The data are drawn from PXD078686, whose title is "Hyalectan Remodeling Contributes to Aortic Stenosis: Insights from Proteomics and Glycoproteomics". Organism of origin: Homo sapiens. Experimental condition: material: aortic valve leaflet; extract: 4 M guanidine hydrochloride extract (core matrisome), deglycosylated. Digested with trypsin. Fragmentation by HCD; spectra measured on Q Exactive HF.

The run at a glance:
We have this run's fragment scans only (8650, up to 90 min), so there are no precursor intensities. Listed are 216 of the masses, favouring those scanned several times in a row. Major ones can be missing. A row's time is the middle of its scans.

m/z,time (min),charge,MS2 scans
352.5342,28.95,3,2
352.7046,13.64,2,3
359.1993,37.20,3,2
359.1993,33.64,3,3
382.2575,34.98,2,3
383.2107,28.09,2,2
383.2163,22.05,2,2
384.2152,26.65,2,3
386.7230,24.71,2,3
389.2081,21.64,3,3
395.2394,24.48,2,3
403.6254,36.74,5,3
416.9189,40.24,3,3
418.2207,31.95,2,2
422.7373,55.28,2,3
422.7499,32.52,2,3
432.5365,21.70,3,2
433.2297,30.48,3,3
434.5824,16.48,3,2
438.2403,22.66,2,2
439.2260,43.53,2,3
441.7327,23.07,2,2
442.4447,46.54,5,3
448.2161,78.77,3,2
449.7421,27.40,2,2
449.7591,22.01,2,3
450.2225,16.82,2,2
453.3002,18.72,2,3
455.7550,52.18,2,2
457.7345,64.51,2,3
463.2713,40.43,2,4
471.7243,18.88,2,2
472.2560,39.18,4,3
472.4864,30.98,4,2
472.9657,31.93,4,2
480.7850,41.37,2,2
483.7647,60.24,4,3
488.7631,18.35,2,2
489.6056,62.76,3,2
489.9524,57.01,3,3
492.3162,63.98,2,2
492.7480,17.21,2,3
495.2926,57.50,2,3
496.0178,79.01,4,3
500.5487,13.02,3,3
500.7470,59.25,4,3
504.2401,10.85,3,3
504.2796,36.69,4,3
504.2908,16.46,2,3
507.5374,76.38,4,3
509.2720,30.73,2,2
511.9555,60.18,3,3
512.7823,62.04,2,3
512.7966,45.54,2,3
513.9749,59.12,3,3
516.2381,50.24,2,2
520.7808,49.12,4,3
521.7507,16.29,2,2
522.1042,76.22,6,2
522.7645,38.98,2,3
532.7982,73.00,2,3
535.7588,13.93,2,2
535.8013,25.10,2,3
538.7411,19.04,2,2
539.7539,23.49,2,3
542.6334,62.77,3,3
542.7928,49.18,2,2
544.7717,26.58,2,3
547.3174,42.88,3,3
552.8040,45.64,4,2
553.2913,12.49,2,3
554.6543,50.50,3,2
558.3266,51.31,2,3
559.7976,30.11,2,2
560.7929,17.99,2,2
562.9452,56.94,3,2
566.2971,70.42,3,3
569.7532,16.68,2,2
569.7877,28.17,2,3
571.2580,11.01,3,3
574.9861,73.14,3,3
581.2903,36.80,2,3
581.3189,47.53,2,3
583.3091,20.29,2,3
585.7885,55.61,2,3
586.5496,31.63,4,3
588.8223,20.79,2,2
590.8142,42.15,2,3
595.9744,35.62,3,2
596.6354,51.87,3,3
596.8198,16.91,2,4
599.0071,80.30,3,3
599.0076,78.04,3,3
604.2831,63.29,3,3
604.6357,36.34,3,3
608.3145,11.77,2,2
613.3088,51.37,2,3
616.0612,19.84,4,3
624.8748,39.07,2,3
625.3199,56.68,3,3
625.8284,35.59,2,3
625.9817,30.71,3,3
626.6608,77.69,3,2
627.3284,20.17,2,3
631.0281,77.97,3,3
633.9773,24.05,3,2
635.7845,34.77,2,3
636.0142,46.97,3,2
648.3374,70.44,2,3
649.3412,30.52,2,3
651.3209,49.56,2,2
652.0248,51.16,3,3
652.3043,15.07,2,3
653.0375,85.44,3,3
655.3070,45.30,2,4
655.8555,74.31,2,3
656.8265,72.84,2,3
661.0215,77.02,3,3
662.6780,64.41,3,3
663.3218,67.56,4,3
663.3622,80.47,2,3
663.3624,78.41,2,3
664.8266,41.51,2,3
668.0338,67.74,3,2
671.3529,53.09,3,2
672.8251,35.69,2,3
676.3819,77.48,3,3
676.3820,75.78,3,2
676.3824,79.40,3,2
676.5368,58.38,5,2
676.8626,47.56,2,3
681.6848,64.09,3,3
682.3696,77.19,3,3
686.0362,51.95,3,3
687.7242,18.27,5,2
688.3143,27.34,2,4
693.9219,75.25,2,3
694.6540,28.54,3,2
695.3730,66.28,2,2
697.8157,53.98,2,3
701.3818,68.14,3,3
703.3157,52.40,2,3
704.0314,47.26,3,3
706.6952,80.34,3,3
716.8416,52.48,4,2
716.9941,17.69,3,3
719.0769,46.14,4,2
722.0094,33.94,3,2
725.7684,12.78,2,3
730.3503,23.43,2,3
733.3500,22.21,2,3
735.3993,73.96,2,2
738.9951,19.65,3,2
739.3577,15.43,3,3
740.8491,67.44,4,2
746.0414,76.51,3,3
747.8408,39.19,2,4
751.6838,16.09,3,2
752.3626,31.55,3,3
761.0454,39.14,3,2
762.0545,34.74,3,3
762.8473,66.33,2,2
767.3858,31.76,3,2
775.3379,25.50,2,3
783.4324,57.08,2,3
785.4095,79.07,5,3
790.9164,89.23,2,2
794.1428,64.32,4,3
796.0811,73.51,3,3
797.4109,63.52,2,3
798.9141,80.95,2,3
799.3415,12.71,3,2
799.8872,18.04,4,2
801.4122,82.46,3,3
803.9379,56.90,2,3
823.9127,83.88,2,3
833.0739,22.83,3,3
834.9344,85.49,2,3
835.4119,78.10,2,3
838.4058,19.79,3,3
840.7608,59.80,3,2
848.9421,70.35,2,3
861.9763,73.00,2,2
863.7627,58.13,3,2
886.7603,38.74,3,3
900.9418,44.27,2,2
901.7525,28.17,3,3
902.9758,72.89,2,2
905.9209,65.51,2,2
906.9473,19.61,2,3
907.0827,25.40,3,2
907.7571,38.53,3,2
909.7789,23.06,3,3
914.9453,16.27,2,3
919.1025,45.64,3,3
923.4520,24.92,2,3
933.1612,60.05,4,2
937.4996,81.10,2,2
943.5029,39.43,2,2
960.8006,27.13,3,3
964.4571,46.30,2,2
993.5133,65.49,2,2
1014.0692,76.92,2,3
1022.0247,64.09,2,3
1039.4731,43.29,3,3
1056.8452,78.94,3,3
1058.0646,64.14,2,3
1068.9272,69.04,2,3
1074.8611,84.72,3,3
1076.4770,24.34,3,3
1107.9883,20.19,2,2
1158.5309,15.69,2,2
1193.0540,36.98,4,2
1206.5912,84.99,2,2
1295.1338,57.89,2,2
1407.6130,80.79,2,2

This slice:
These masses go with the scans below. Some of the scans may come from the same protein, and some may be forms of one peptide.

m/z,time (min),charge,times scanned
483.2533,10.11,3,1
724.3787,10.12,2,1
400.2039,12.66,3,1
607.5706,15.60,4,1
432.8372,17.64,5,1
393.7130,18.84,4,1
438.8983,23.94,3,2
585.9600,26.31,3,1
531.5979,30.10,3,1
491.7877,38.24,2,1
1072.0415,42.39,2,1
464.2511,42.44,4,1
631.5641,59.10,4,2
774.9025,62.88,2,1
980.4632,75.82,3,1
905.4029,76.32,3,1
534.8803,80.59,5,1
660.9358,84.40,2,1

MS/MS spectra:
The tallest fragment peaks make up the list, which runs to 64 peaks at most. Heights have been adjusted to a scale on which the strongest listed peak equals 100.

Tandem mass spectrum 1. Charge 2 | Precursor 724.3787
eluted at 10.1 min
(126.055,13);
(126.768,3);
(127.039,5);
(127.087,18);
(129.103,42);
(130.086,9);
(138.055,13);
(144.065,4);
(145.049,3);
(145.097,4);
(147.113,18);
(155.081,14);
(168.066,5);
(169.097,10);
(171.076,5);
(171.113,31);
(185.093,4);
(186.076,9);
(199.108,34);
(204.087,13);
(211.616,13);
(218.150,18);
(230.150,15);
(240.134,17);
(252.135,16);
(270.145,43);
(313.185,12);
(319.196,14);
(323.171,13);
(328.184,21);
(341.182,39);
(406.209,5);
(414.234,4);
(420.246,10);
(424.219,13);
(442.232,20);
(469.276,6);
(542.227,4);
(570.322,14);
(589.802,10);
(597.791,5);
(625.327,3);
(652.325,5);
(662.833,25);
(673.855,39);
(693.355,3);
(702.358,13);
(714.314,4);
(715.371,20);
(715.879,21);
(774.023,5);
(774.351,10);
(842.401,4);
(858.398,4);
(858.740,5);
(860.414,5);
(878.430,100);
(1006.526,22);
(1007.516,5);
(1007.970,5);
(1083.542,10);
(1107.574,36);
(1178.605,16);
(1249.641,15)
Suggested sequence: TPAATKPEMTTTAK
Probability: 99%
Ions assigned:
(126.055,13) (?);
(126.768,3) (?);
(127.039,5) (?);
(127.087,18) (?);
(129.103,42) (y1-18);
(130.086,9) (y1-17);
(138.055,13) (?);
(144.065,4) (?);
(145.049,3) (?);
(145.097,4) (?);
(147.113,18) (y1);
(155.081,14) (?);
(168.066,5) (?);
(169.097,10) (int PA);
(171.076,5) (?);
(171.113,31) (a2);
(185.093,4) (?);
(186.076,9) (?);
(199.108,34) (b2);
(204.087,13) (?);
(211.616,13) (?);
(218.150,18) (y2);
(230.150,15) (int TK);
(240.134,17) (int PAA);
(252.135,16) (b3-18);
(270.145,43) (b3);
(313.185,12) (a4);
(319.196,14) (y3);
(323.171,13) (b4-18);
(328.184,21) (?);
(341.182,39) (b4);
(406.209,5) (?);
(414.234,4) (a5);
(420.246,10) (y4);
(424.219,13) (b5-18);
(442.232,20) (b5);
(469.276,6) (int PAATK);
(542.227,4) (?);
(570.322,14) (b6);
(589.802,10) (y11^2+);
(597.791,5) (?);
(625.327,3) (y12^2+);
(652.325,5) (y6);
(662.833,25) (?);
(673.855,39) (y13^2+);
(693.355,3) (?);
(702.358,13) (?);
(714.314,4) (?);
(715.371,20) (precursor-18^2+);
(715.879,21) (precursor-18^2+ isotope);
(774.023,5) (?);
(774.351,10) (?);
(842.401,4) (?);
(858.398,4) (?);
(858.740,5) (?);
(860.414,5) (y8-18);
(878.430,100) (y8);
(1006.526,22) (y9);
(1007.516,5) (?);
(1007.970,5) (?);
(1083.542,10) (?);
(1107.574,36) (y10);
(1178.605,16) (y11);
(1249.641,15) (y12)

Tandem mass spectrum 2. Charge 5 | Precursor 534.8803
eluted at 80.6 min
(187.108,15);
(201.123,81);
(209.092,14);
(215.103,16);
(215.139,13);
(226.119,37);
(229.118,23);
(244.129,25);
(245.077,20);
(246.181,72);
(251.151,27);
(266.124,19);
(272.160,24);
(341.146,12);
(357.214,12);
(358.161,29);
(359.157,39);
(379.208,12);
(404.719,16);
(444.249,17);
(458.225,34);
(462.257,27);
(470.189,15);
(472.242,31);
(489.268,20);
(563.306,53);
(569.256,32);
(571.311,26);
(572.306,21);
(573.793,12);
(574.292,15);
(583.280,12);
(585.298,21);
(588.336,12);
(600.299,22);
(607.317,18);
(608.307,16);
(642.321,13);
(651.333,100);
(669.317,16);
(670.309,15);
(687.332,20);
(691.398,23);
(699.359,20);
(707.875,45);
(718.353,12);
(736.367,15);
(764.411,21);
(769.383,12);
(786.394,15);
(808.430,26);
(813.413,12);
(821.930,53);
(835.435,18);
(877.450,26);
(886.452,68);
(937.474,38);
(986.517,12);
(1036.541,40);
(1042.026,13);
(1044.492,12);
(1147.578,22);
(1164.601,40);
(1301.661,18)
Suggested sequence: VDKDLQSLEDILHQVEN(+0.98)KTSEVK with an M+2 precursor
Probability: 65%
Could also be: VDKDLQSLEDILHQ(+0.98)VENKTSEVK with an M+2 precursor, 15%; VDKDLQSLEDILHQVENKTSEVK with an M+3 precursor, 10%
Ions assigned for the leading candidate:
(187.108,15) (a2);
(201.123,81) (?);
(209.092,14) (?);
(215.103,16) (b2);
(215.139,13) (?);
(226.119,37) (?);
(229.118,23) (?);
(244.129,25) (?);
(245.077,20) (?);
(246.181,72) (y2);
(251.151,27) (?);
(266.124,19) (?);
(272.160,24) (?);
(341.146,12) (?);
(357.214,12) (y3-18);
(358.161,29) (int LED);
(359.157,39) (int DKD);
(379.208,12) (int LHQ);
(404.719,16) (?);
(444.249,17) (y4-18);
(458.225,34) (b4);
(462.257,27) (y4);
(470.189,15) (?);
(472.242,31) (int DKDL);
(489.268,20) (?);
(563.306,53) (y5);
(569.256,32) (?);
(571.311,26) (b5);
(572.306,21) (?);
(573.793,12) (?);
(574.292,15) (?);
(583.280,12) (?);
(585.298,21) (?);
(588.336,12) (?);
(600.299,22) (?);
(607.317,18) (?);
(608.307,16) (?);
(642.321,13) (?);
(651.333,100) (?);
(669.317,16) (?);
(670.309,15) (?);
(687.332,20) (?);
(691.398,23) (y6);
(699.359,20) (b6);
(707.875,45) (?);
(718.353,12) (?);
(736.367,15) (b19^3+);
(764.411,21) (?);
(769.383,12) (b7-17);
(786.394,15) (b7);
(808.430,26) (?);
(813.413,12) (?);
(821.930,53) (?);
(835.435,18) (?);
(877.450,26) (?);
(886.452,68) (?);
(937.474,38) (?);
(986.517,12) (?);
(1036.541,40) (?);
(1042.026,13) (?);
(1044.492,12) (?);
(1147.578,22) (b20^2+);
(1164.601,40) (?);
(1301.661,18) (?)

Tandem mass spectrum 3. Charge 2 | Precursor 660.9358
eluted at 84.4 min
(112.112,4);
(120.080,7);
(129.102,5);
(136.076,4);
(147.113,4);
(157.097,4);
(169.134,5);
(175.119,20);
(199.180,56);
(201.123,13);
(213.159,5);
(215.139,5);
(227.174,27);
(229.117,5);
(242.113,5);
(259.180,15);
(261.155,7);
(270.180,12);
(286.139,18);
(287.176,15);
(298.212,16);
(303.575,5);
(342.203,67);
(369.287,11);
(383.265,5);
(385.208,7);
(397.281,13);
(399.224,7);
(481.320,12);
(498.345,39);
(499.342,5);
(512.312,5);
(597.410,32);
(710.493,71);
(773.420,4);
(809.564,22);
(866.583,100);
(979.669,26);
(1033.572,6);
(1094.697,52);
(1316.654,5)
Suggested sequence: LLDLGVLVPLLR
Probability: 99%
Ions assigned:
(112.112,4) (?);
(120.080,7) (?);
(129.102,5) (int GV-28);
(136.076,4) (?);
(147.113,4) (?);
(157.097,4) (int GV);
(169.134,5) (?);
(175.119,20) (y1);
(199.180,56) (a2);
(201.123,13) (int LD-28);
(213.159,5) (int VL);
(215.139,5) (?);
(227.174,27) (b2);
(229.117,5) (int LD);
(242.113,5) (?);
(259.180,15) (?);
(261.155,7) (?);
(270.180,12) (int LGV);
(286.139,18) (int DLG);
(287.176,15) (?);
(298.212,16) (?);
(303.575,5) (?);
(342.203,67) (b3);
(369.287,11) (?);
(383.265,5) (int LGVL);
(385.208,7) (int DLGV);
(397.281,13) (?);
(399.224,7) (int LDLG);
(481.320,12) (y4-17);
(498.345,39) (y4);
(499.342,5) (?);
(512.312,5) (b5);
(597.410,32) (y5);
(710.493,71) (y6);
(773.420,4) (?);
(809.564,22) (y7);
(866.583,100) (y8);
(979.669,26) (y9);
(1033.572,6) (?);
(1094.697,52) (y10);
(1316.654,5) (?)

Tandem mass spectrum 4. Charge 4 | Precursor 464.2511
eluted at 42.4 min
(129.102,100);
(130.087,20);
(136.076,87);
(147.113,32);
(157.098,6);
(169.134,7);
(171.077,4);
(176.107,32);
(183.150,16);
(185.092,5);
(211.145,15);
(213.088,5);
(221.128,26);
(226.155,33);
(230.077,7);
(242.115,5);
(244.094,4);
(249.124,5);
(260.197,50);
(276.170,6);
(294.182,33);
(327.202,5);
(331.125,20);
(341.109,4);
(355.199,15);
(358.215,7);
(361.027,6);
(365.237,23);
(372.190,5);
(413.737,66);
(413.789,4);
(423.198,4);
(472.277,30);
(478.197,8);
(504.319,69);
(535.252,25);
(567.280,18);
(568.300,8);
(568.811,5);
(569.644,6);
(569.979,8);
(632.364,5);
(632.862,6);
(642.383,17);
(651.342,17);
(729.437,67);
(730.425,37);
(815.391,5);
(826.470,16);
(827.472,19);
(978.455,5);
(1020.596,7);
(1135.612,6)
Suggested sequence: FTNDIKDAGYPKPIFK
Probability: 99%
Ions assigned:
(129.102,100) (y1-18);
(130.087,20) (y1-17);
(136.076,87) (imm. Y);
(147.113,32) (y1);
(157.098,6) (?);
(169.134,7) (?);
(171.077,4) (?);
(176.107,32) (?);
(183.150,16) (?);
(185.092,5) (?);
(211.145,15) (?);
(213.088,5) (?);
(221.128,26) (a2);
(226.155,33) (?);
(230.077,7) (?);
(242.115,5) (?);
(244.094,4) (int DAG);
(249.124,5) (b2);
(260.197,50) (?);
(276.170,6) (y2-18);
(294.182,33) (y2);
(327.202,5) (?);
(331.125,20) (int TND);
(341.109,4) (?);
(355.199,15) (?);
(358.215,7) (int PIF);
(361.027,6) (?);
(365.237,23) (y6^2+);
(372.190,5) (int KDAG);
(413.737,66) (?);
(413.789,4) (?);
(423.198,4) (?);
(472.277,30) (?);
(478.197,8) (b4);
(504.319,69) (y4);
(535.252,25) (?);
(567.280,18) (?);
(568.300,8) (?);
(568.811,5) (?);
(569.644,6) (y15^3+);
(569.979,8) (y15^3+ isotope);
(632.364,5) (y11^2+);
(632.862,6) (y11^2+ isotope);
(642.383,17) (?);
(651.342,17) (?);
(729.437,67) (?);
(730.425,37) (?);
(815.391,5) (?);
(826.470,16) (?);
(827.472,19) (?);
(978.455,5) (?);
(1020.596,7) (y9);
(1135.612,6) (y10)

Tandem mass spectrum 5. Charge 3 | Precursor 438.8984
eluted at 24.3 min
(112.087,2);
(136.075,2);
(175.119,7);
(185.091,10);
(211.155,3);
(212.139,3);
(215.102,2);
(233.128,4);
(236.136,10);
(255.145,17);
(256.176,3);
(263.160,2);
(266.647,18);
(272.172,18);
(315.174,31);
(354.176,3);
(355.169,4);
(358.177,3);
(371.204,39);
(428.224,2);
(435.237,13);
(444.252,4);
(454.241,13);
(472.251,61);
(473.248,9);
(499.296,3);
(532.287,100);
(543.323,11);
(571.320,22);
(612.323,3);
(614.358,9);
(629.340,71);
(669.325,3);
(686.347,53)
Suggested sequence: RVDTVDPPYPR
Probability: 99%
Ions assigned:
(112.087,2) (imm. R-17);
(136.075,2) (imm. Y);
(175.119,7) (y1);
(185.091,10) (?);
(211.155,3) (?);
(212.139,3) (?);
(215.102,2) (int VD);
(233.128,4) (?);
(236.136,10) (?);
(255.145,17) (y2-17);
(256.176,3) (b2);
(263.160,2) (?);
(266.647,18) (y4^2+);
(272.172,18) (y2);
(315.174,31) (y5^2+);
(354.176,3) (b3-17);
(355.169,4) (?);
(358.177,3) (int PPY);
(371.204,39) (b3);
(428.224,2) (?);
(435.237,13) (y3);
(444.252,4) (?);
(454.241,13) (b4-18);
(472.251,61) (b4);
(473.248,9) (?);
(499.296,3) (?);
(532.287,100) (y4);
(543.323,11) (a5);
(571.320,22) (b5);
(612.323,3) (?);
(614.358,9) (?);
(629.340,71) (y5);
(669.325,3) (b6-17);
(686.347,53) (b6)

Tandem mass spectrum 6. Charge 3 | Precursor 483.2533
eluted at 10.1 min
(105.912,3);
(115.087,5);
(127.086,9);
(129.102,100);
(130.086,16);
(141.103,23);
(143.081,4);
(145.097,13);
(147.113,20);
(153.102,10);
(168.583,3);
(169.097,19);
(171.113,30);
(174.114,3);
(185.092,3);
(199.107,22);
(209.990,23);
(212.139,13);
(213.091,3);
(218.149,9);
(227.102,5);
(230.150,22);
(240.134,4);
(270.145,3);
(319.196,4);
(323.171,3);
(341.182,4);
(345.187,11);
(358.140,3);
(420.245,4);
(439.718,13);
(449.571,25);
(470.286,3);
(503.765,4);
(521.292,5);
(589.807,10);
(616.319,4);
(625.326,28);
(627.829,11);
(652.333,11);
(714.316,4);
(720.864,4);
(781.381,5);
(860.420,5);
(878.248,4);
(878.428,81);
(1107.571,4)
Same neutral mass as scan 1, in a different charge state and at about the same time. Shared peaks include scan 1's y2, y3, y4, y6, y8, y10, y11^2+ and y12^2+.
Suggested sequence: TPAATKPEMTTTAK
Probability: 99%
Ions assigned:
(105.912,3) (?);
(115.087,5) (int AA-28);
(127.086,9) (?);
(129.102,100) (y1-18);
(130.086,16) (y1-17);
(141.103,23) (int PA-28);
(143.081,4) (int AA);
(145.097,13) (?);
(147.113,20) (y1);
(153.102,10) (?);
(168.583,3) (?);
(169.097,19) (int PA);
(171.113,30) (a2);
(174.114,3) (?);
(185.092,3) (?);
(199.107,22) (b2);
(209.990,23) (?);
(212.139,13) (int TK-18);
(213.091,3) (?);
(218.149,9) (y2);
(227.102,5) (int PE);
(230.150,22) (int TK);
(240.134,4) (int PAA);
(270.145,3) (b3);
(319.196,4) (y3);
(323.171,3) (b4-18);
(341.182,4) (b4);
(345.187,11) (?);
(358.140,3) (int PEM);
(420.245,4) (y4);
(439.718,13) (y8^2+);
(449.571,25) (y13^3+);
(470.286,3) (?);
(503.765,4) (y9^2+);
(521.292,5) (y5);
(589.807,10) (y11^2+);
(616.319,4) (y12-18^2+);
(625.326,28) (y12^2+);
(627.829,11) (?);
(652.333,11) (y6);
(714.316,4) (?);
(720.864,4) (?);
(781.381,5) (y7);
(860.420,5) (y8-18);
(878.248,4) (?);
(878.428,81) (y8);
(1107.571,4) (y10)

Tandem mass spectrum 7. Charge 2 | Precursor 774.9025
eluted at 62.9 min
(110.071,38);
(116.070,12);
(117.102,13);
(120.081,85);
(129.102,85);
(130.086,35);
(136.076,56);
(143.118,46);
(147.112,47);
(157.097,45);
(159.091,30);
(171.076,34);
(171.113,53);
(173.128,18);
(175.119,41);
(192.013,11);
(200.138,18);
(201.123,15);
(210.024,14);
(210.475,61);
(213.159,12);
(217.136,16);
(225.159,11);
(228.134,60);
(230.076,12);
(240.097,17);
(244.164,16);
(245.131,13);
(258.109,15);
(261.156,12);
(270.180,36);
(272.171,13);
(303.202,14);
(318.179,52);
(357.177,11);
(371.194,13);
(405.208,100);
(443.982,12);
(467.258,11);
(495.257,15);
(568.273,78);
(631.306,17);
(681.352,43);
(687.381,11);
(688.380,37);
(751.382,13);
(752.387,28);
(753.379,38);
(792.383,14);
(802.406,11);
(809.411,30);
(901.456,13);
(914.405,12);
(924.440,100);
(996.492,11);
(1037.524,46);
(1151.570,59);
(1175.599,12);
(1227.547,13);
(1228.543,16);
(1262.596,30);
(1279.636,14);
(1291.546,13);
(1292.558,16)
Suggested sequence: GLVQNIDQLYSGGGK
Probability: 99%
Ions assigned:
(110.071,38) (?);
(116.070,12) (?);
(117.102,13) (?);
(120.081,85) (?);
(129.102,85) (y1-18);
(130.086,35) (y1-17);
(136.076,56) (imm. Y);
(143.118,46) (a2);
(147.112,47) (y1);
(157.097,45) (?);
(159.091,30) (?);
(171.076,34) (?);
(171.113,53) (b2);
(173.128,18) (?);
(175.119,41) (?);
(192.013,11) (?);
(200.138,18) (int VQ-28);
(201.123,15) (?);
(210.024,14) (?);
(210.475,61) (?);
(213.159,12) (int LV);
(217.136,16) (?);
(225.159,11) (?);
(228.134,60) (int VQ);
(230.076,12) (?);
(240.097,17) (?);
(244.164,16) (?);
(245.131,13) (?);
(258.109,15) (?);
(261.156,12) (y3);
(270.180,36) (b3);
(272.171,13) (?);
(303.202,14) (?);
(318.179,52) (y4);
(357.177,11) (int IDQ);
(371.194,13) (?);
(405.208,100) (y5);
(443.982,12) (?);
(467.258,11) (?);
(495.257,15) (b5-17);
(568.273,78) (y6);
(631.306,17) (y12-18^2+);
(681.352,43) (y7);
(687.381,11) (?);
(688.380,37) (?);
(751.382,13) (?);
(752.387,28) (?);
(753.379,38) (?);
(792.383,14) (y8-17);
(802.406,11) (?);
(809.411,30) (y8);
(901.456,13) (?);
(914.405,12) (?);
(924.440,100) (y9);
(996.492,11) (?);
(1037.524,46) (y10);
(1151.570,59) (y11);
(1175.599,12) (?);
(1227.547,13) (?);
(1228.543,16) (?);
(1262.596,30) (y12-17);
(1279.636,14) (y12);
(1291.546,13) (?);
(1292.558,16) (?)

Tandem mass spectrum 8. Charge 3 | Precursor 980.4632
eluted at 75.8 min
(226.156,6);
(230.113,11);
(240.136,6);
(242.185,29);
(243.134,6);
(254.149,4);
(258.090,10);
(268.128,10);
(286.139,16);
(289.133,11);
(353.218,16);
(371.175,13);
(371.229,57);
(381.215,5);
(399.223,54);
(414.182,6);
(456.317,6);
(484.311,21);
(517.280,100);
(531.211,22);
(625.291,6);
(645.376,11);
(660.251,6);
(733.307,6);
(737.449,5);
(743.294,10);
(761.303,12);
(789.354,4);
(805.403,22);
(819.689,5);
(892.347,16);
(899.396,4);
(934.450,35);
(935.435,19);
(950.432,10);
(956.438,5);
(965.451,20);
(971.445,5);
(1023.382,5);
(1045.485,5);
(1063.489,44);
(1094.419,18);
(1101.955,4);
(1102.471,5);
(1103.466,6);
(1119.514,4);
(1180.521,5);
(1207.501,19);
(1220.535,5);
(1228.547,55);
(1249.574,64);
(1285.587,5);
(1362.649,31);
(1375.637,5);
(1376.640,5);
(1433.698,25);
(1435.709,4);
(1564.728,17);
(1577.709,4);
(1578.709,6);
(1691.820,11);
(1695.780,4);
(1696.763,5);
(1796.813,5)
Suggested sequence: LKELPGVC(+57.02)N(+0.98)ETMMALWEEC(+57.02)KPC(+57.02)LK with an M+2 precursor
Probability: 65%
Could also be: LKELPGVC(+57.02)NETMMALWEEC(+57.02)KPC(+57.02)LK with an M+3 precursor, 20%
Ions assigned for the leading candidate:
(226.156,6) (int KP);
(230.113,11) (?);
(240.136,6) (?);
(242.185,29) (b2);
(243.134,6) (int EL);
(254.149,4) (int PGV);
(258.090,10) (int PC(+57.02));
(268.128,10) (?);
(286.139,16) (?);
(289.133,11) (int C(+57.02)K);
(353.218,16) (b3-18);
(371.175,13) (int PC(+57.02)L);
(371.229,57) (b3);
(381.215,5) (?);
(399.223,54) (?);
(414.182,6) (int PGVC(+57.02));
(456.317,6) (a4);
(484.311,21) (b4);
(517.280,100) (y4);
(531.211,22) (?);
(625.291,6) (y9^2+);
(645.376,11) (y5);
(660.251,6) (?);
(733.307,6) (?);
(737.449,5) (b7);
(743.294,10) (?);
(761.303,12) (?);
(789.354,4) (?);
(805.403,22) (y6);
(819.689,5) (?);
(892.347,16) (?);
(899.396,4) (y22^3+);
(934.450,35) (y7);
(935.435,19) (?);
(950.432,10) (?);
(956.438,5) (?);
(965.451,20) (?);
(971.445,5) (?);
(1023.382,5) (?);
(1045.485,5) (y8-18);
(1063.489,44) (y8);
(1094.419,18) (?);
(1101.955,4) (?);
(1102.471,5) (?);
(1103.466,6) (?);
(1119.514,4) (?);
(1180.521,5) (?);
(1207.501,19) (?);
(1220.535,5) (?);
(1228.547,55) (?);
(1249.574,64) (y9);
(1285.587,5) (?);
(1362.649,31) (y10);
(1375.637,5) (?);
(1376.640,5) (?);
(1433.698,25) (y11);
(1435.709,4) (?);
(1564.728,17) (y12);
(1577.709,4) (?);
(1578.709,6) (?);
(1691.820,11) (?);
(1695.780,4) (y13);
(1696.763,5) (?);
(1796.813,5) (y14)

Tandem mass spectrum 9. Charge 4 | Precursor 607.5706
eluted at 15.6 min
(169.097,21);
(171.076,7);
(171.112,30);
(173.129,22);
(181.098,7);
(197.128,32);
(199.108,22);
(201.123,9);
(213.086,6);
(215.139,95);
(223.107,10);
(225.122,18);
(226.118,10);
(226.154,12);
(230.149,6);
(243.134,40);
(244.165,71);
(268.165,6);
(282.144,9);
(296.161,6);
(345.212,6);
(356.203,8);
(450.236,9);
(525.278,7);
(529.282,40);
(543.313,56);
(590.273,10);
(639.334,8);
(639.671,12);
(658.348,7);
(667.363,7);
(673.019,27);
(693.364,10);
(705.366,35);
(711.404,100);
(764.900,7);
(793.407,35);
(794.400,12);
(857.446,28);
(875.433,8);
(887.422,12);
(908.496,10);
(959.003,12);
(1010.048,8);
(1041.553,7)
Suggested sequence: ELAPTTTKGPTSTTSDKPAPTTPK
Probability: 99%
Ions assigned:
(169.097,21) (int AP);
(171.076,7) (?);
(171.112,30) (int PT-28);
(173.129,22) (?);
(181.098,7) (int PT-18);
(197.128,32) (?);
(199.108,22) (int PT);
(201.123,9) (?);
(213.086,6) (?);
(215.139,95) (a2);
(223.107,10) (?);
(225.122,18) (b2-18);
(226.118,10) (?);
(226.154,12) (y2-18);
(230.149,6) (int TK);
(243.134,40) (b2);
(244.165,71) (y2);
(268.165,6) (?);
(282.144,9) (?);
(296.161,6) (b3-18);
(345.212,6) (y3);
(356.203,8) (y7^2+);
(450.236,9) (?);
(525.278,7) (?);
(529.282,40) (y16^3+);
(543.313,56) (y5);
(590.273,10) (?);
(639.334,8) (y19^3+);
(639.671,12) (y19^3+ isotope);
(658.348,7) (?);
(667.363,7) (?);
(673.019,27) (y20^3+);
(693.364,10) (?);
(705.366,35) (y21^3+);
(711.404,100) (y7);
(764.900,7) (y15^2+);
(793.407,35) (y16^2+);
(794.400,12) (?);
(857.446,28) (y17^2+);
(875.433,8) (?);
(887.422,12) (?);
(908.496,10) (?);
(959.003,12) (?);
(1010.048,8) (?);
(1041.553,7) (y10)

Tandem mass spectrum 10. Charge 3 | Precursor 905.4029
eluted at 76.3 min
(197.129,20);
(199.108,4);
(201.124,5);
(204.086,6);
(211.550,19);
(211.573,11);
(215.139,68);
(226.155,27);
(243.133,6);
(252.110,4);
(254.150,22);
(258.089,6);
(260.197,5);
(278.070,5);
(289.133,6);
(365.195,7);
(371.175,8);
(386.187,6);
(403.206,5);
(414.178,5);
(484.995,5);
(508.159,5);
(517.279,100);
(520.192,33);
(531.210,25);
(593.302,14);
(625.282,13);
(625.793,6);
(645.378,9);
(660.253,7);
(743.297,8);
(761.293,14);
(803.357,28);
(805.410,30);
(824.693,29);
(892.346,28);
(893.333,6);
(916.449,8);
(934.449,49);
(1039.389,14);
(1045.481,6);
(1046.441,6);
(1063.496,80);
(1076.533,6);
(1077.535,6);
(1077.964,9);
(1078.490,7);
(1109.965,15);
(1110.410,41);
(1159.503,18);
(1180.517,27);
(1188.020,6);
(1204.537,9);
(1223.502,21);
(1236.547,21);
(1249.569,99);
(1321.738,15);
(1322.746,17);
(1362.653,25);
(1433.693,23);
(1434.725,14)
Suggested sequence: ELP(+15.99)GVC(+57.02)NETMMALWEEC(+57.02)KPC(+57.02)LK with an M+3 precursor
Probability: 55%
Could also be: ELPGVC(+57.02)N(+0.98)ETM(+15.99)MALWEEC(+57.02)KPC(+57.02)LK with an M+2 precursor, 20%; ELPGVC(+57.02)NETM(+15.99)MALWEEC(+57.02)KPC(+57.02)LK with an M+3 precursor, 10%; ELPGVC(+57.02)NETMM(+15.99)ALWEEC(+57.02)KPC(+57.02)LK with an M+3 precursor, 10%
Ions assigned for the leading candidate:
(197.129,20) (?);
(199.108,4) (?);
(201.124,5) (?);
(204.086,6) (?);
(211.550,19) (?);
(211.573,11) (?);
(215.139,68) (a2);
(226.155,27) (int KP);
(243.133,6) (b2);
(252.110,4) (?);
(254.150,22) (?);
(258.089,6) (int PC(+57.02));
(260.197,5) (y2);
(278.070,5) (?);
(289.133,6) (int C(+57.02)K);
(365.195,7) (?);
(371.175,8) (int PC(+57.02)L);
(386.187,6) (int C(+57.02)KP);
(403.206,5) (y6^2+);
(414.178,5) (?);
(484.995,5) (?);
(508.159,5) (?);
(517.279,100) (y4);
(520.192,33) (?);
(531.210,25) (?);
(593.302,14) (?);
(625.282,13) (y9^2+);
(625.793,6) (?);
(645.378,9) (y5);
(660.253,7) (?);
(743.297,8) (?);
(761.293,14) (?);
(803.357,28) (?);
(805.410,30) (y6);
(824.693,29) (?);
(892.346,28) (?);
(893.333,6) (?);
(916.449,8) (?);
(934.449,49) (y7);
(1039.389,14) (?);
(1045.481,6) (y8-18);
(1046.441,6) (?);
(1063.496,80) (y8);
(1076.533,6) (?);
(1077.535,6) (?);
(1077.964,9) (?);
(1078.490,7) (?);
(1109.965,15) (?);
(1110.410,41) (?);
(1159.503,18) (?);
(1180.517,27) (?);
(1188.020,6) (?);
(1204.537,9) (?);
(1223.502,21) (?);
(1236.547,21) (?);
(1249.569,99) (y9);
(1321.738,15) (?);
(1322.746,17) (?);
(1362.653,25) (y10);
(1433.693,23) (y11);
(1434.725,14) (?)

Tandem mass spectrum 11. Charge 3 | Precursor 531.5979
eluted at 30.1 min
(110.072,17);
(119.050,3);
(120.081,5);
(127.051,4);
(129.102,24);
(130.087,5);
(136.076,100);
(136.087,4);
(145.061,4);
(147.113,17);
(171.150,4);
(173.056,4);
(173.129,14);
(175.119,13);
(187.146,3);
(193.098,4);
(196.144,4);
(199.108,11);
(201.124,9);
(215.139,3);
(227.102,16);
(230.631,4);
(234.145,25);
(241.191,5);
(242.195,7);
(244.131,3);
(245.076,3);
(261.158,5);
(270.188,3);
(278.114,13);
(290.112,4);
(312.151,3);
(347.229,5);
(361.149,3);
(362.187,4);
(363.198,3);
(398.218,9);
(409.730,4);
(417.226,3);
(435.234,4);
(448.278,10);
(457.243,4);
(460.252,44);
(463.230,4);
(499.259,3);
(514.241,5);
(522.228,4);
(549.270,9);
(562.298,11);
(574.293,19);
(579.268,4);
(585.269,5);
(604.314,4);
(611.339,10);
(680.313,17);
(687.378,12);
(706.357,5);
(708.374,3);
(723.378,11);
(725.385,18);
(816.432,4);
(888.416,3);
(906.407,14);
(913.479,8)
Suggested sequence: KMTSTMPELNPTSR
Probability: 99%
Ions assigned:
(110.072,17) (?);
(119.050,3) (?);
(120.081,5) (?);
(127.051,4) (?);
(129.102,24) (?);
(130.087,5) (?);
(136.076,100) (?);
(136.087,4) (?);
(145.061,4) (?);
(147.113,17) (?);
(171.150,4) (?);
(173.056,4) (?);
(173.129,14) (?);
(175.119,13) (y1);
(187.146,3) (?);
(193.098,4) (?);
(196.144,4) (?);
(199.108,11) (?);
(201.124,9) (?);
(215.139,3) (?);
(227.102,16) (?);
(230.631,4) (y4^2+);
(234.145,25) (?);
(241.191,5) (?);
(242.195,7) (?);
(244.131,3) (?);
(245.076,3) (?);
(261.158,5) (?);
(270.188,3) (?);
(278.114,13) (?);
(290.112,4) (?);
(312.151,3) (?);
(347.229,5) (?);
(361.149,3) (?);
(362.187,4) (?);
(363.198,3) (y3);
(398.218,9) (?);
(409.730,4) (?);
(417.226,3) (?);
(435.234,4) (?);
(448.278,10) (?);
(457.243,4) (y8^2+);
(460.252,44) (y4);
(463.230,4) (?);
(499.259,3) (?);
(514.241,5) (y9-17^2+);
(522.228,4) (?);
(549.270,9) (b5);
(562.298,11) (?);
(574.293,19) (y5);
(579.268,4) (?);
(585.269,5) (?);
(604.314,4) (?);
(611.339,10) (?);
(680.313,17) (b6);
(687.378,12) (y6);
(706.357,5) (?);
(708.374,3) (?);
(723.378,11) (?);
(725.385,18) (?);
(816.432,4) (y7);
(888.416,3) (?);
(906.407,14) (b8);
(913.479,8) (y8)
Likely also present: DGYNYTLSK/2 at m/z 530.75, with 147.113: y1; 173.056: b2; 234.145: y2; 347.229: y3; 448.278: y4; 611.339: y5; 725.385: y6

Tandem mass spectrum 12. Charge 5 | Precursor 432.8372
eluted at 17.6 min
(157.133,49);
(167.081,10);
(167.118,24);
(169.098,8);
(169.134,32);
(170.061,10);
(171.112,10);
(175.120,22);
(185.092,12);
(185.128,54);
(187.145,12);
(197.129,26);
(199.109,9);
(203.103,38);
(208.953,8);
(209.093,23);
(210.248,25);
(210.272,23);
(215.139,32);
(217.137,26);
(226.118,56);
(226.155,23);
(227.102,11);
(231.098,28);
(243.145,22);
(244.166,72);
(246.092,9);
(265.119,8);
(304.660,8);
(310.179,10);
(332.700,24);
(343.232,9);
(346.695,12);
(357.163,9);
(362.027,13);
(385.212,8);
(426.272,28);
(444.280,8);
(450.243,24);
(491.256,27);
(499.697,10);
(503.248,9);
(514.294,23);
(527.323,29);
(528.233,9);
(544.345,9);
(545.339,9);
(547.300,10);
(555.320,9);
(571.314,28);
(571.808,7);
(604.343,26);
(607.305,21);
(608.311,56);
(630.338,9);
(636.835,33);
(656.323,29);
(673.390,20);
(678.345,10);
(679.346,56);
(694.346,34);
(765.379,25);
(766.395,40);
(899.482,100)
Suggested sequence: KTITTTEIMNKPEETAKPK
Probability: 99%
Ions assigned:
(157.133,49) (?);
(167.081,10) (?);
(167.118,24) (?);
(169.098,8) (?);
(169.134,32) (?);
(170.061,10) (?);
(171.112,10) (?);
(175.120,22) (?);
(185.092,12) (?);
(185.128,54) (?);
(187.145,12) (?);
(197.129,26) (?);
(199.109,9) (?);
(203.103,38) (?);
(208.953,8) (?);
(209.093,23) (?);
(210.248,25) (?);
(210.272,23) (?);
(215.139,32) (?);
(217.137,26) (?);
(226.118,56) (?);
(226.155,23) (y2-18);
(227.102,11) (?);
(231.098,28) (?);
(243.145,22) (?);
(244.166,72) (y2);
(246.092,9) (?);
(265.119,8) (?);
(304.660,8) (?);
(310.179,10) (?);
(332.700,24) (?);
(343.232,9) (b3);
(346.695,12) (?);
(357.163,9) (?);
(362.027,13) (?);
(385.212,8) (?);
(426.272,28) (b4-18);
(444.280,8) (b4);
(450.243,24) (y8^2+);
(491.256,27) (?);
(499.697,10) (?);
(503.248,9) (?);
(514.294,23) (y9^2+);
(527.323,29) (b5-18);
(528.233,9) (int PEETA);
(544.345,9) (y5);
(545.339,9) (b5);
(547.300,10) (?);
(555.320,9) (?);
(571.314,28) (y10^2+);
(571.808,7) (?);
(604.343,26) (?);
(607.305,21) (?);
(608.311,56) (?);
(630.338,9) (?);
(636.835,33) (y11^2+);
(656.323,29) (int PEETAK);
(673.390,20) (y6);
(678.345,10) (?);
(679.346,56) (?);
(694.346,34) (?);
(765.379,25) (?);
(766.395,40) (?);
(899.482,100) (y8)

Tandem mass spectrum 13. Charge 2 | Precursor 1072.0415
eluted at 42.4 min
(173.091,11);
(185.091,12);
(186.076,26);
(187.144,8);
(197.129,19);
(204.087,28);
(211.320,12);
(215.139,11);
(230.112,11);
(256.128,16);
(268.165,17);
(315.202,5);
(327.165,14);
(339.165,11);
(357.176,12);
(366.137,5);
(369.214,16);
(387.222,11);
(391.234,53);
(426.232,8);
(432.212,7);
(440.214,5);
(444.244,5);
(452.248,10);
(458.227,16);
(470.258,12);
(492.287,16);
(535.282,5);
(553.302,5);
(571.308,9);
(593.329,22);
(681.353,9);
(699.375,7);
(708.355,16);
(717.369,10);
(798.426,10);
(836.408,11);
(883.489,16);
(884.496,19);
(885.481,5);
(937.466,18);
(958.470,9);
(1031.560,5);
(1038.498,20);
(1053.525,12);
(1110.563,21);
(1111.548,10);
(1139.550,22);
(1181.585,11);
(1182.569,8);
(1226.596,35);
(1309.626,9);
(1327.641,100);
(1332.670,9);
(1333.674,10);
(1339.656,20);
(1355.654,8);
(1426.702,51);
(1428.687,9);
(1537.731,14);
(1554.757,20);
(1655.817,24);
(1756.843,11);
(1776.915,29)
Suggested sequence: ITATTTQVTSTTTQDTTPFK
Probability: 99%
Ions assigned:
(173.091,11) (int TA);
(185.091,12) (?);
(186.076,26) (?);
(187.144,8) (a2);
(197.129,19) (b2-18);
(204.087,28) (?);
(211.320,12) (?);
(215.139,11) (b2);
(230.112,11) (int TQ);
(256.128,16) (?);
(268.165,17) (b3-18);
(315.202,5) (?);
(327.165,14) (?);
(339.165,11) (?);
(357.176,12) (?);
(366.137,5) (?);
(369.214,16) (b4-18);
(387.222,11) (b4);
(391.234,53) (y3);
(426.232,8) (?);
(432.212,7) (int TTTQ);
(440.214,5) (?);
(444.244,5) (?);
(452.248,10) (?);
(458.227,16) (?);
(470.258,12) (b5-18);
(492.287,16) (y4);
(535.282,5) (?);
(553.302,5) (?);
(571.308,9) (b6-18);
(593.329,22) (y5);
(681.353,9) (?);
(699.375,7) (b7-18);
(708.355,16) (y6);
(717.369,10) (b7);
(798.426,10) (b8-18);
(836.408,11) (y7);
(883.489,16) (?);
(884.496,19) (?);
(885.481,5) (?);
(937.466,18) (y8);
(958.470,9) (?);
(1031.560,5) (?);
(1038.498,20) (y9);
(1053.525,12) (?);
(1110.563,21) (?);
(1111.548,10) (?);
(1139.550,22) (y10);
(1181.585,11) (?);
(1182.569,8) (?);
(1226.596,35) (y11);
(1309.626,9) (y12-18);
(1327.641,100) (y12);
(1332.670,9) (?);
(1333.674,10) (?);
(1339.656,20) (?);
(1355.654,8) (?);
(1426.702,51) (y13);
(1428.687,9) (?);
(1537.731,14) (y14-17);
(1554.757,20) (y14);
(1655.817,24) (y15);
(1756.843,11) (y16);
(1776.915,29) (?)

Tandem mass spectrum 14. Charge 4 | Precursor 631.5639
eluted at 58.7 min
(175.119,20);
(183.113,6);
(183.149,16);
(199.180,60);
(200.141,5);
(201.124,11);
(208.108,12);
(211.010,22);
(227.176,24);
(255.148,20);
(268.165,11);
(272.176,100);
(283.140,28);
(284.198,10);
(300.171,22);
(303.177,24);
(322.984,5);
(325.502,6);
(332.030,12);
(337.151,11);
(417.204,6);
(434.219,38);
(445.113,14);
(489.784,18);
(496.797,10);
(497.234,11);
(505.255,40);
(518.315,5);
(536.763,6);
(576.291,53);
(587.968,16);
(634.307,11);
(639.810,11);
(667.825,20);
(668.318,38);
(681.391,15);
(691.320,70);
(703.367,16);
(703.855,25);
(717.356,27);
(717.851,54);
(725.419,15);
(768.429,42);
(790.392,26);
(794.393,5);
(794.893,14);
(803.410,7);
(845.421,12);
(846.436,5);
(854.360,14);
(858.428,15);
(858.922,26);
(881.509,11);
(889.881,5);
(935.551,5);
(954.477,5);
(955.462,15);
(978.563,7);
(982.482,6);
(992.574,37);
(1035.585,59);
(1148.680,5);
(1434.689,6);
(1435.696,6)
Suggested sequence: QPQFISRDWHGVPGQVDAAMAGR
Probability: 90%
Ions assigned:
(175.119,20) (y1);
(183.113,6) (int IS-18);
(183.149,16) (?);
(199.180,60) (?);
(200.141,5) (?);
(201.124,11) (int IS);
(208.108,12) (b2-18);
(211.010,22) (?);
(227.176,24) (?);
(255.148,20) (?);
(268.165,11) (?);
(272.176,100) (?);
(283.140,28) (int PGQ);
(284.198,10) (?);
(300.171,22) (?);
(303.177,24) (y3);
(322.984,5) (?);
(325.502,6) (?);
(332.030,12) (?);
(337.151,11) (b3-17);
(417.204,6) (?);
(434.219,38) (y4);
(445.113,14) (?);
(489.784,18) (?);
(496.797,10) (?);
(497.234,11) (int PGQVD);
(505.255,40) (y5);
(518.315,5) (?);
(536.763,6) (y11^2+);
(576.291,53) (y6);
(587.968,16) (?);
(634.307,11) (?);
(639.810,11) (b10-17^2+);
(667.825,20) (b11-18^2+);
(668.318,38) (b11-17^2+);
(681.391,15) (?);
(691.320,70) (y7);
(703.367,16) (?);
(703.855,25) (?);
(717.356,27) (b12-18^2+);
(717.851,54) (b12-17^2+);
(725.419,15) (?);
(768.429,42) (?);
(790.392,26) (y8);
(794.393,5) (b14-18^2+);
(794.893,14) (b14-17^2+);
(803.410,7) (b14^2+);
(845.421,12) (?);
(846.436,5) (?);
(854.360,14) (?);
(858.428,15) (b15-18^2+);
(858.922,26) (b15-17^2+);
(881.509,11) (?);
(889.881,5) (?);
(935.551,5) (?);
(954.477,5) (b8-18);
(955.462,15) (y18^2+);
(978.563,7) (?);
(982.482,6) (?);
(992.574,37) (?);
(1035.585,59) (?);
(1148.680,5) (?);
(1434.689,6) (b12-17);
(1435.696,6) (b12-17 isotope)

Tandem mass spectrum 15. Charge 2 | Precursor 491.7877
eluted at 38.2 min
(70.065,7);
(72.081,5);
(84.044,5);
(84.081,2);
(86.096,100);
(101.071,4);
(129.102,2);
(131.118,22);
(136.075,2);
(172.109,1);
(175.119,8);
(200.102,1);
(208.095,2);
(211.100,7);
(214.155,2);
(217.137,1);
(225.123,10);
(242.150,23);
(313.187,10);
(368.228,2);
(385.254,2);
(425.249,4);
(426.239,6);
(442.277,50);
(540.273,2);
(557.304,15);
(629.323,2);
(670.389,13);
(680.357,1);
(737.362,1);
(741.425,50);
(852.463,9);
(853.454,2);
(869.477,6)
Suggested sequence: QLALPVEGR
Probability: 40%
Could also be: QLLAPVEGR, 30%
Ions assigned for the leading candidate:
(70.065,7) (imm. P);
(72.081,5) (imm. V);
(84.044,5) (imm. E-18);
(84.081,2) (?);
(86.096,100) (imm. L/I);
(101.071,4) (a1);
(129.102,2) (?);
(131.118,22) (?);
(136.075,2) (?);
(172.109,1) (?);
(175.119,8) (y1);
(200.102,1) (?);
(208.095,2) (?);
(211.100,7) (?);
(214.155,2) (a2);
(217.137,1) (?);
(225.123,10) (b2-17);
(242.150,23) (b2);
(313.187,10) (b3);
(368.228,2) (?);
(385.254,2) (?);
(425.249,4) (?);
(426.239,6) (?);
(442.277,50) (?);
(540.273,2) (y5-17);
(557.304,15) (y5);
(629.323,2) (?);
(670.389,13) (y6);
(680.357,1) (?);
(737.362,1) (?);
(741.425,50) (y7);
(852.463,9) (?);
(853.454,2) (?);
(869.477,6) (?)

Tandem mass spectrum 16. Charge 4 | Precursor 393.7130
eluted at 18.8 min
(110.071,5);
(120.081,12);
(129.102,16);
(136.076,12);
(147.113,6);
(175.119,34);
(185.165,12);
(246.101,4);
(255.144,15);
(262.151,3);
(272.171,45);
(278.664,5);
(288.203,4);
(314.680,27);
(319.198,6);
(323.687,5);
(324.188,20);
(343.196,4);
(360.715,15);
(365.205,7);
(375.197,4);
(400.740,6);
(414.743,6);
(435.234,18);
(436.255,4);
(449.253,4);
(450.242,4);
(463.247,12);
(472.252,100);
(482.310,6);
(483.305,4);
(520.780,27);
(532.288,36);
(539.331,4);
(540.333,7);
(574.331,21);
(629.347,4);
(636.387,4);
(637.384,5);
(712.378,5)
Against scan 5, the neutral mass is about 257.15 Da heavier. Recurring here: scan 5's y1, y2, y3, y4 and y5.
Suggested sequence: TRRVDTVDPPYPR
Probability: 99%
Ions assigned:
(110.071,5) (?);
(120.081,12) (?);
(129.102,16) (?);
(136.076,12) (imm. Y);
(147.113,6) (?);
(175.119,34) (y1);
(185.165,12) (?);
(246.101,4) (?);
(255.144,15) (y2-17);
(262.151,3) (?);
(272.171,45) (y2);
(278.664,5) (?);
(288.203,4) (?);
(314.680,27) (b5^2+);
(319.198,6) (?);
(323.687,5) (?);
(324.188,20) (?);
(343.196,4) (?);
(360.715,15) (?);
(365.205,7) (b6^2+);
(375.197,4) (?);
(400.740,6) (?);
(414.743,6) (b7^2+);
(435.234,18) (y3);
(436.255,4) (?);
(449.253,4) (?);
(450.242,4) (?);
(463.247,12) (b8-18^2+);
(472.252,100) (b8^2+);
(482.310,6) (?);
(483.305,4) (?);
(520.780,27) (b9^2+);
(532.288,36) (y4);
(539.331,4) (?);
(540.333,7) (?);
(574.331,21) (?);
(629.347,4) (y5);
(636.387,4) (?);
(637.384,5) (?);
(712.378,5) (b6-17)

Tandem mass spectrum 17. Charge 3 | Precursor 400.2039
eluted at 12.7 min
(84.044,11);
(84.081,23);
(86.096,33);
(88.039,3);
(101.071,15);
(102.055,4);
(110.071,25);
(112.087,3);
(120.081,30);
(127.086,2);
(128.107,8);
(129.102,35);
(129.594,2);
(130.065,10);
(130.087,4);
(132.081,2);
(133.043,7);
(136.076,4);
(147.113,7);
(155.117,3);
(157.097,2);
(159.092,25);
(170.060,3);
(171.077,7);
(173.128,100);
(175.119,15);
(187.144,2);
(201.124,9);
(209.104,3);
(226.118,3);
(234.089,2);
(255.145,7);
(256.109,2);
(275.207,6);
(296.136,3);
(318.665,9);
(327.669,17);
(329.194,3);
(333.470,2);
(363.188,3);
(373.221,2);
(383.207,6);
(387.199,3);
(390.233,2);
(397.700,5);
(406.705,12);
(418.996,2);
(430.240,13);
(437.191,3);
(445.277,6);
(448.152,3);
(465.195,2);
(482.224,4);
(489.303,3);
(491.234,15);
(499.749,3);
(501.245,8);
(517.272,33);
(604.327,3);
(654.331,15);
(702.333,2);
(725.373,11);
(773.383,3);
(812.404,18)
Suggested sequence: TVWSAHSGPTR
Probability: 99%
Ions assigned:
(84.044,11) (?);
(84.081,23) (?);
(86.096,33) (?);
(88.039,3) (?);
(101.071,15) (?);
(102.055,4) (?);
(110.071,25) (imm. H);
(112.087,3) (imm. R-17);
(120.081,30) (?);
(127.086,2) (?);
(128.107,8) (?);
(129.102,35) (?);
(129.594,2) (?);
(130.065,10) (?);
(130.087,4) (?);
(132.081,2) (?);
(133.043,7) (?);
(136.076,4) (?);
(147.113,7) (?);
(155.117,3) (?);
(157.097,2) (?);
(159.092,25) (imm. W);
(170.060,3) (?);
(171.077,7) (?);
(173.128,100) (a2);
(175.119,15) (y1);
(187.144,2) (?);
(201.124,9) (b2);
(209.104,3) (int AH);
(226.118,3) (?);
(234.089,2) (?);
(255.145,7) (?);
(256.109,2) (?);
(275.207,6) (?);
(296.136,3) (int SAH);
(318.665,9) (y6-18^2+);
(327.669,17) (y6^2+);
(329.194,3) (?);
(333.470,2) (?);
(363.188,3) (y7^2+);
(373.221,2) (y3);
(383.207,6) (?);
(387.199,3) (b3);
(390.233,2) (?);
(397.700,5) (y8-18^2+);
(406.705,12) (y8^2+);
(418.996,2) (?);
(430.240,13) (y4);
(437.191,3) (?);
(445.277,6) (?);
(448.152,3) (?);
(465.195,2) (?);
(482.224,4) (?);
(489.303,3) (?);
(491.234,15) (y9-17^2+);
(499.749,3) (y9^2+);
(501.245,8) (?);
(517.272,33) (y5);
(604.327,3) (?);
(654.331,15) (y6);
(702.333,2) (?);
(725.373,11) (y7);
(773.383,3) (?);
(812.404,18) (y8)

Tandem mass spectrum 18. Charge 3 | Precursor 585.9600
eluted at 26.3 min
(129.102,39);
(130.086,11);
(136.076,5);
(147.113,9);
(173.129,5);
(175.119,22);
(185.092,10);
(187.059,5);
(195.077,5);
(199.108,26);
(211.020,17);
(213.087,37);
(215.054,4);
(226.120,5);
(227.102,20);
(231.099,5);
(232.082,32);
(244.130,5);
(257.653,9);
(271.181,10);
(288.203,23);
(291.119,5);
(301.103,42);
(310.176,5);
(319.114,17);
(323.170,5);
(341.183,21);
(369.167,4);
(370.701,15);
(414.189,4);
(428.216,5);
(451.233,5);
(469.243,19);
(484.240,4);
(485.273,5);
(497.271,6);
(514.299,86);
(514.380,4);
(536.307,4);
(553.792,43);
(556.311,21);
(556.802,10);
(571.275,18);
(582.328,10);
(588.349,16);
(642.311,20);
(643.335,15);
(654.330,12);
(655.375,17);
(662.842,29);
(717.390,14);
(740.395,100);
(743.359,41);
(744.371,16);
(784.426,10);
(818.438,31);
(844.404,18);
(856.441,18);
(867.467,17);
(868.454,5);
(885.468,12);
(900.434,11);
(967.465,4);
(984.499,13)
Suggested sequence: (-17.03)-QVGEAVRDFSLSSSYK
Probability: 90%
Ions assigned:
(129.102,39) (y1-18);
(130.086,11) (y1-17);
(136.076,5) (imm. Y);
(147.113,9) (y1);
(173.129,5) (?);
(175.119,22) (?);
(185.092,10) (?);
(187.059,5) (?);
(195.077,5) (?);
(199.108,26) (y3^2+);
(211.020,17) (?);
(213.087,37) (?);
(215.054,4) (?);
(226.120,5) (?);
(227.102,20) (?);
(231.099,5) (?);
(232.082,32) (?);
(244.130,5) (?);
(257.653,9) (?);
(271.181,10) (?);
(288.203,23) (?);
(291.119,5) (?);
(301.103,42) (?);
(310.176,5) (y2);
(319.114,17) (?);
(323.170,5) (?);
(341.183,21) (?);
(369.167,4) (?);
(370.701,15) (?);
(414.189,4) (?);
(428.216,5) (?);
(451.233,5) (?);
(469.243,19) (?);
(484.240,4) (y4);
(485.273,5) (?);
(497.271,6) (?);
(514.299,86) (?);
(514.380,4) (?);
(536.307,4) (?);
(553.792,43) (?);
(556.311,21) (?);
(556.802,10) (?);
(571.275,18) (y5);
(582.328,10) (?);
(588.349,16) (?);
(642.311,20) (?);
(643.335,15) (?);
(654.330,12) (?);
(655.375,17) (?);
(662.842,29) (?);
(717.390,14) (?);
(740.395,100) (?);
(743.359,41) (?);
(744.371,16) (?);
(784.426,10) (?);
(818.438,31) (?);
(844.404,18) (?);
(856.441,18) (?);
(867.467,17) (?);
(868.454,5) (?);
(885.468,12) (?);
(900.434,11) (?);
(967.465,4) (b9-18);
(984.499,13) (?)

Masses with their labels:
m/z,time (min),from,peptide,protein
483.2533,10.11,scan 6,TPAATKPEMTTTAK,PRG4
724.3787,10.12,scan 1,TPAATKPEMTTTAK,PRG4
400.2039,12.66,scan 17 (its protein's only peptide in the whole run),TVWSAHSGPTR,PCSK9 (rests on one peptide)
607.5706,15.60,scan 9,ELAPTTTKGPTSTTSDKPAPTTPK,PRG4
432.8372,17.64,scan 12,KTITTTEIMNKPEETAKPK,PRG4
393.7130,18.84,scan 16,TRRVDTVDPPYPR,VTN
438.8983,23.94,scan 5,RVDTVDPPYPR,VTN
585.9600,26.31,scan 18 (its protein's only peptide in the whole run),(-17.03)-QVGEAVRDFSLSSSYK,TRPM2 (rests on one peptide)
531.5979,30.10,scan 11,KMTSTMPELNPTSR,PRG4
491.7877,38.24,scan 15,QLALPVEGR (only a guess),-
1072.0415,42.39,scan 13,ITATTTQVTSTTTQDTTPFK,PRG4
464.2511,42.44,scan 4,FTNDIKDAGYPKPIFK,PRG4
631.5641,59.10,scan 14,QPQFISRDWHGVPGQVDAAMAGR,VTN
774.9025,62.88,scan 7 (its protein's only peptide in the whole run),GLVQNIDQLYSGGGK,ADAMTS5 (rests on one peptide)
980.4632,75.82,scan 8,LKELPGVC(+57.02)N(+0.98)ETMMALWEEC(+57.02)KPC(+57.02)LK with an M+2 precursor (uncertain),CLU
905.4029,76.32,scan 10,ELP(+15.99)GVC(+57.02)NETMMALWEEC(+57.02)KPC(+57.02)LK with an M+3 precursor (modification uncertain),CLU
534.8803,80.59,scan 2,VDKDLQSLEDILHQVEN(+0.98)KTSEVK with an M+2 precursor (uncertain),FGG
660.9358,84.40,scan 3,LLDLGVLVPLLR,CHST7

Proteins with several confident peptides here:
- Scans 1, 4, 6, 9, 11, 12 and 13: 6 peptides of Proteoglycan 4 (PRG4, Q92954). These scans cover residues 801-824, 903-916, 953-972, 990-1008, 1054-1067 and 1219-1234 of its 1404 residues.
- Scans 5, 14 and 16: 3 peptides of Vitronectin (VTN, P04004). These scans cover residues 331-353 and 451-463 of its 478 residues.
- Scans 8 and 10: 2 peptides of Clusterin (CLU, P10909). These scans cover residues 95-118 of its 449 residues.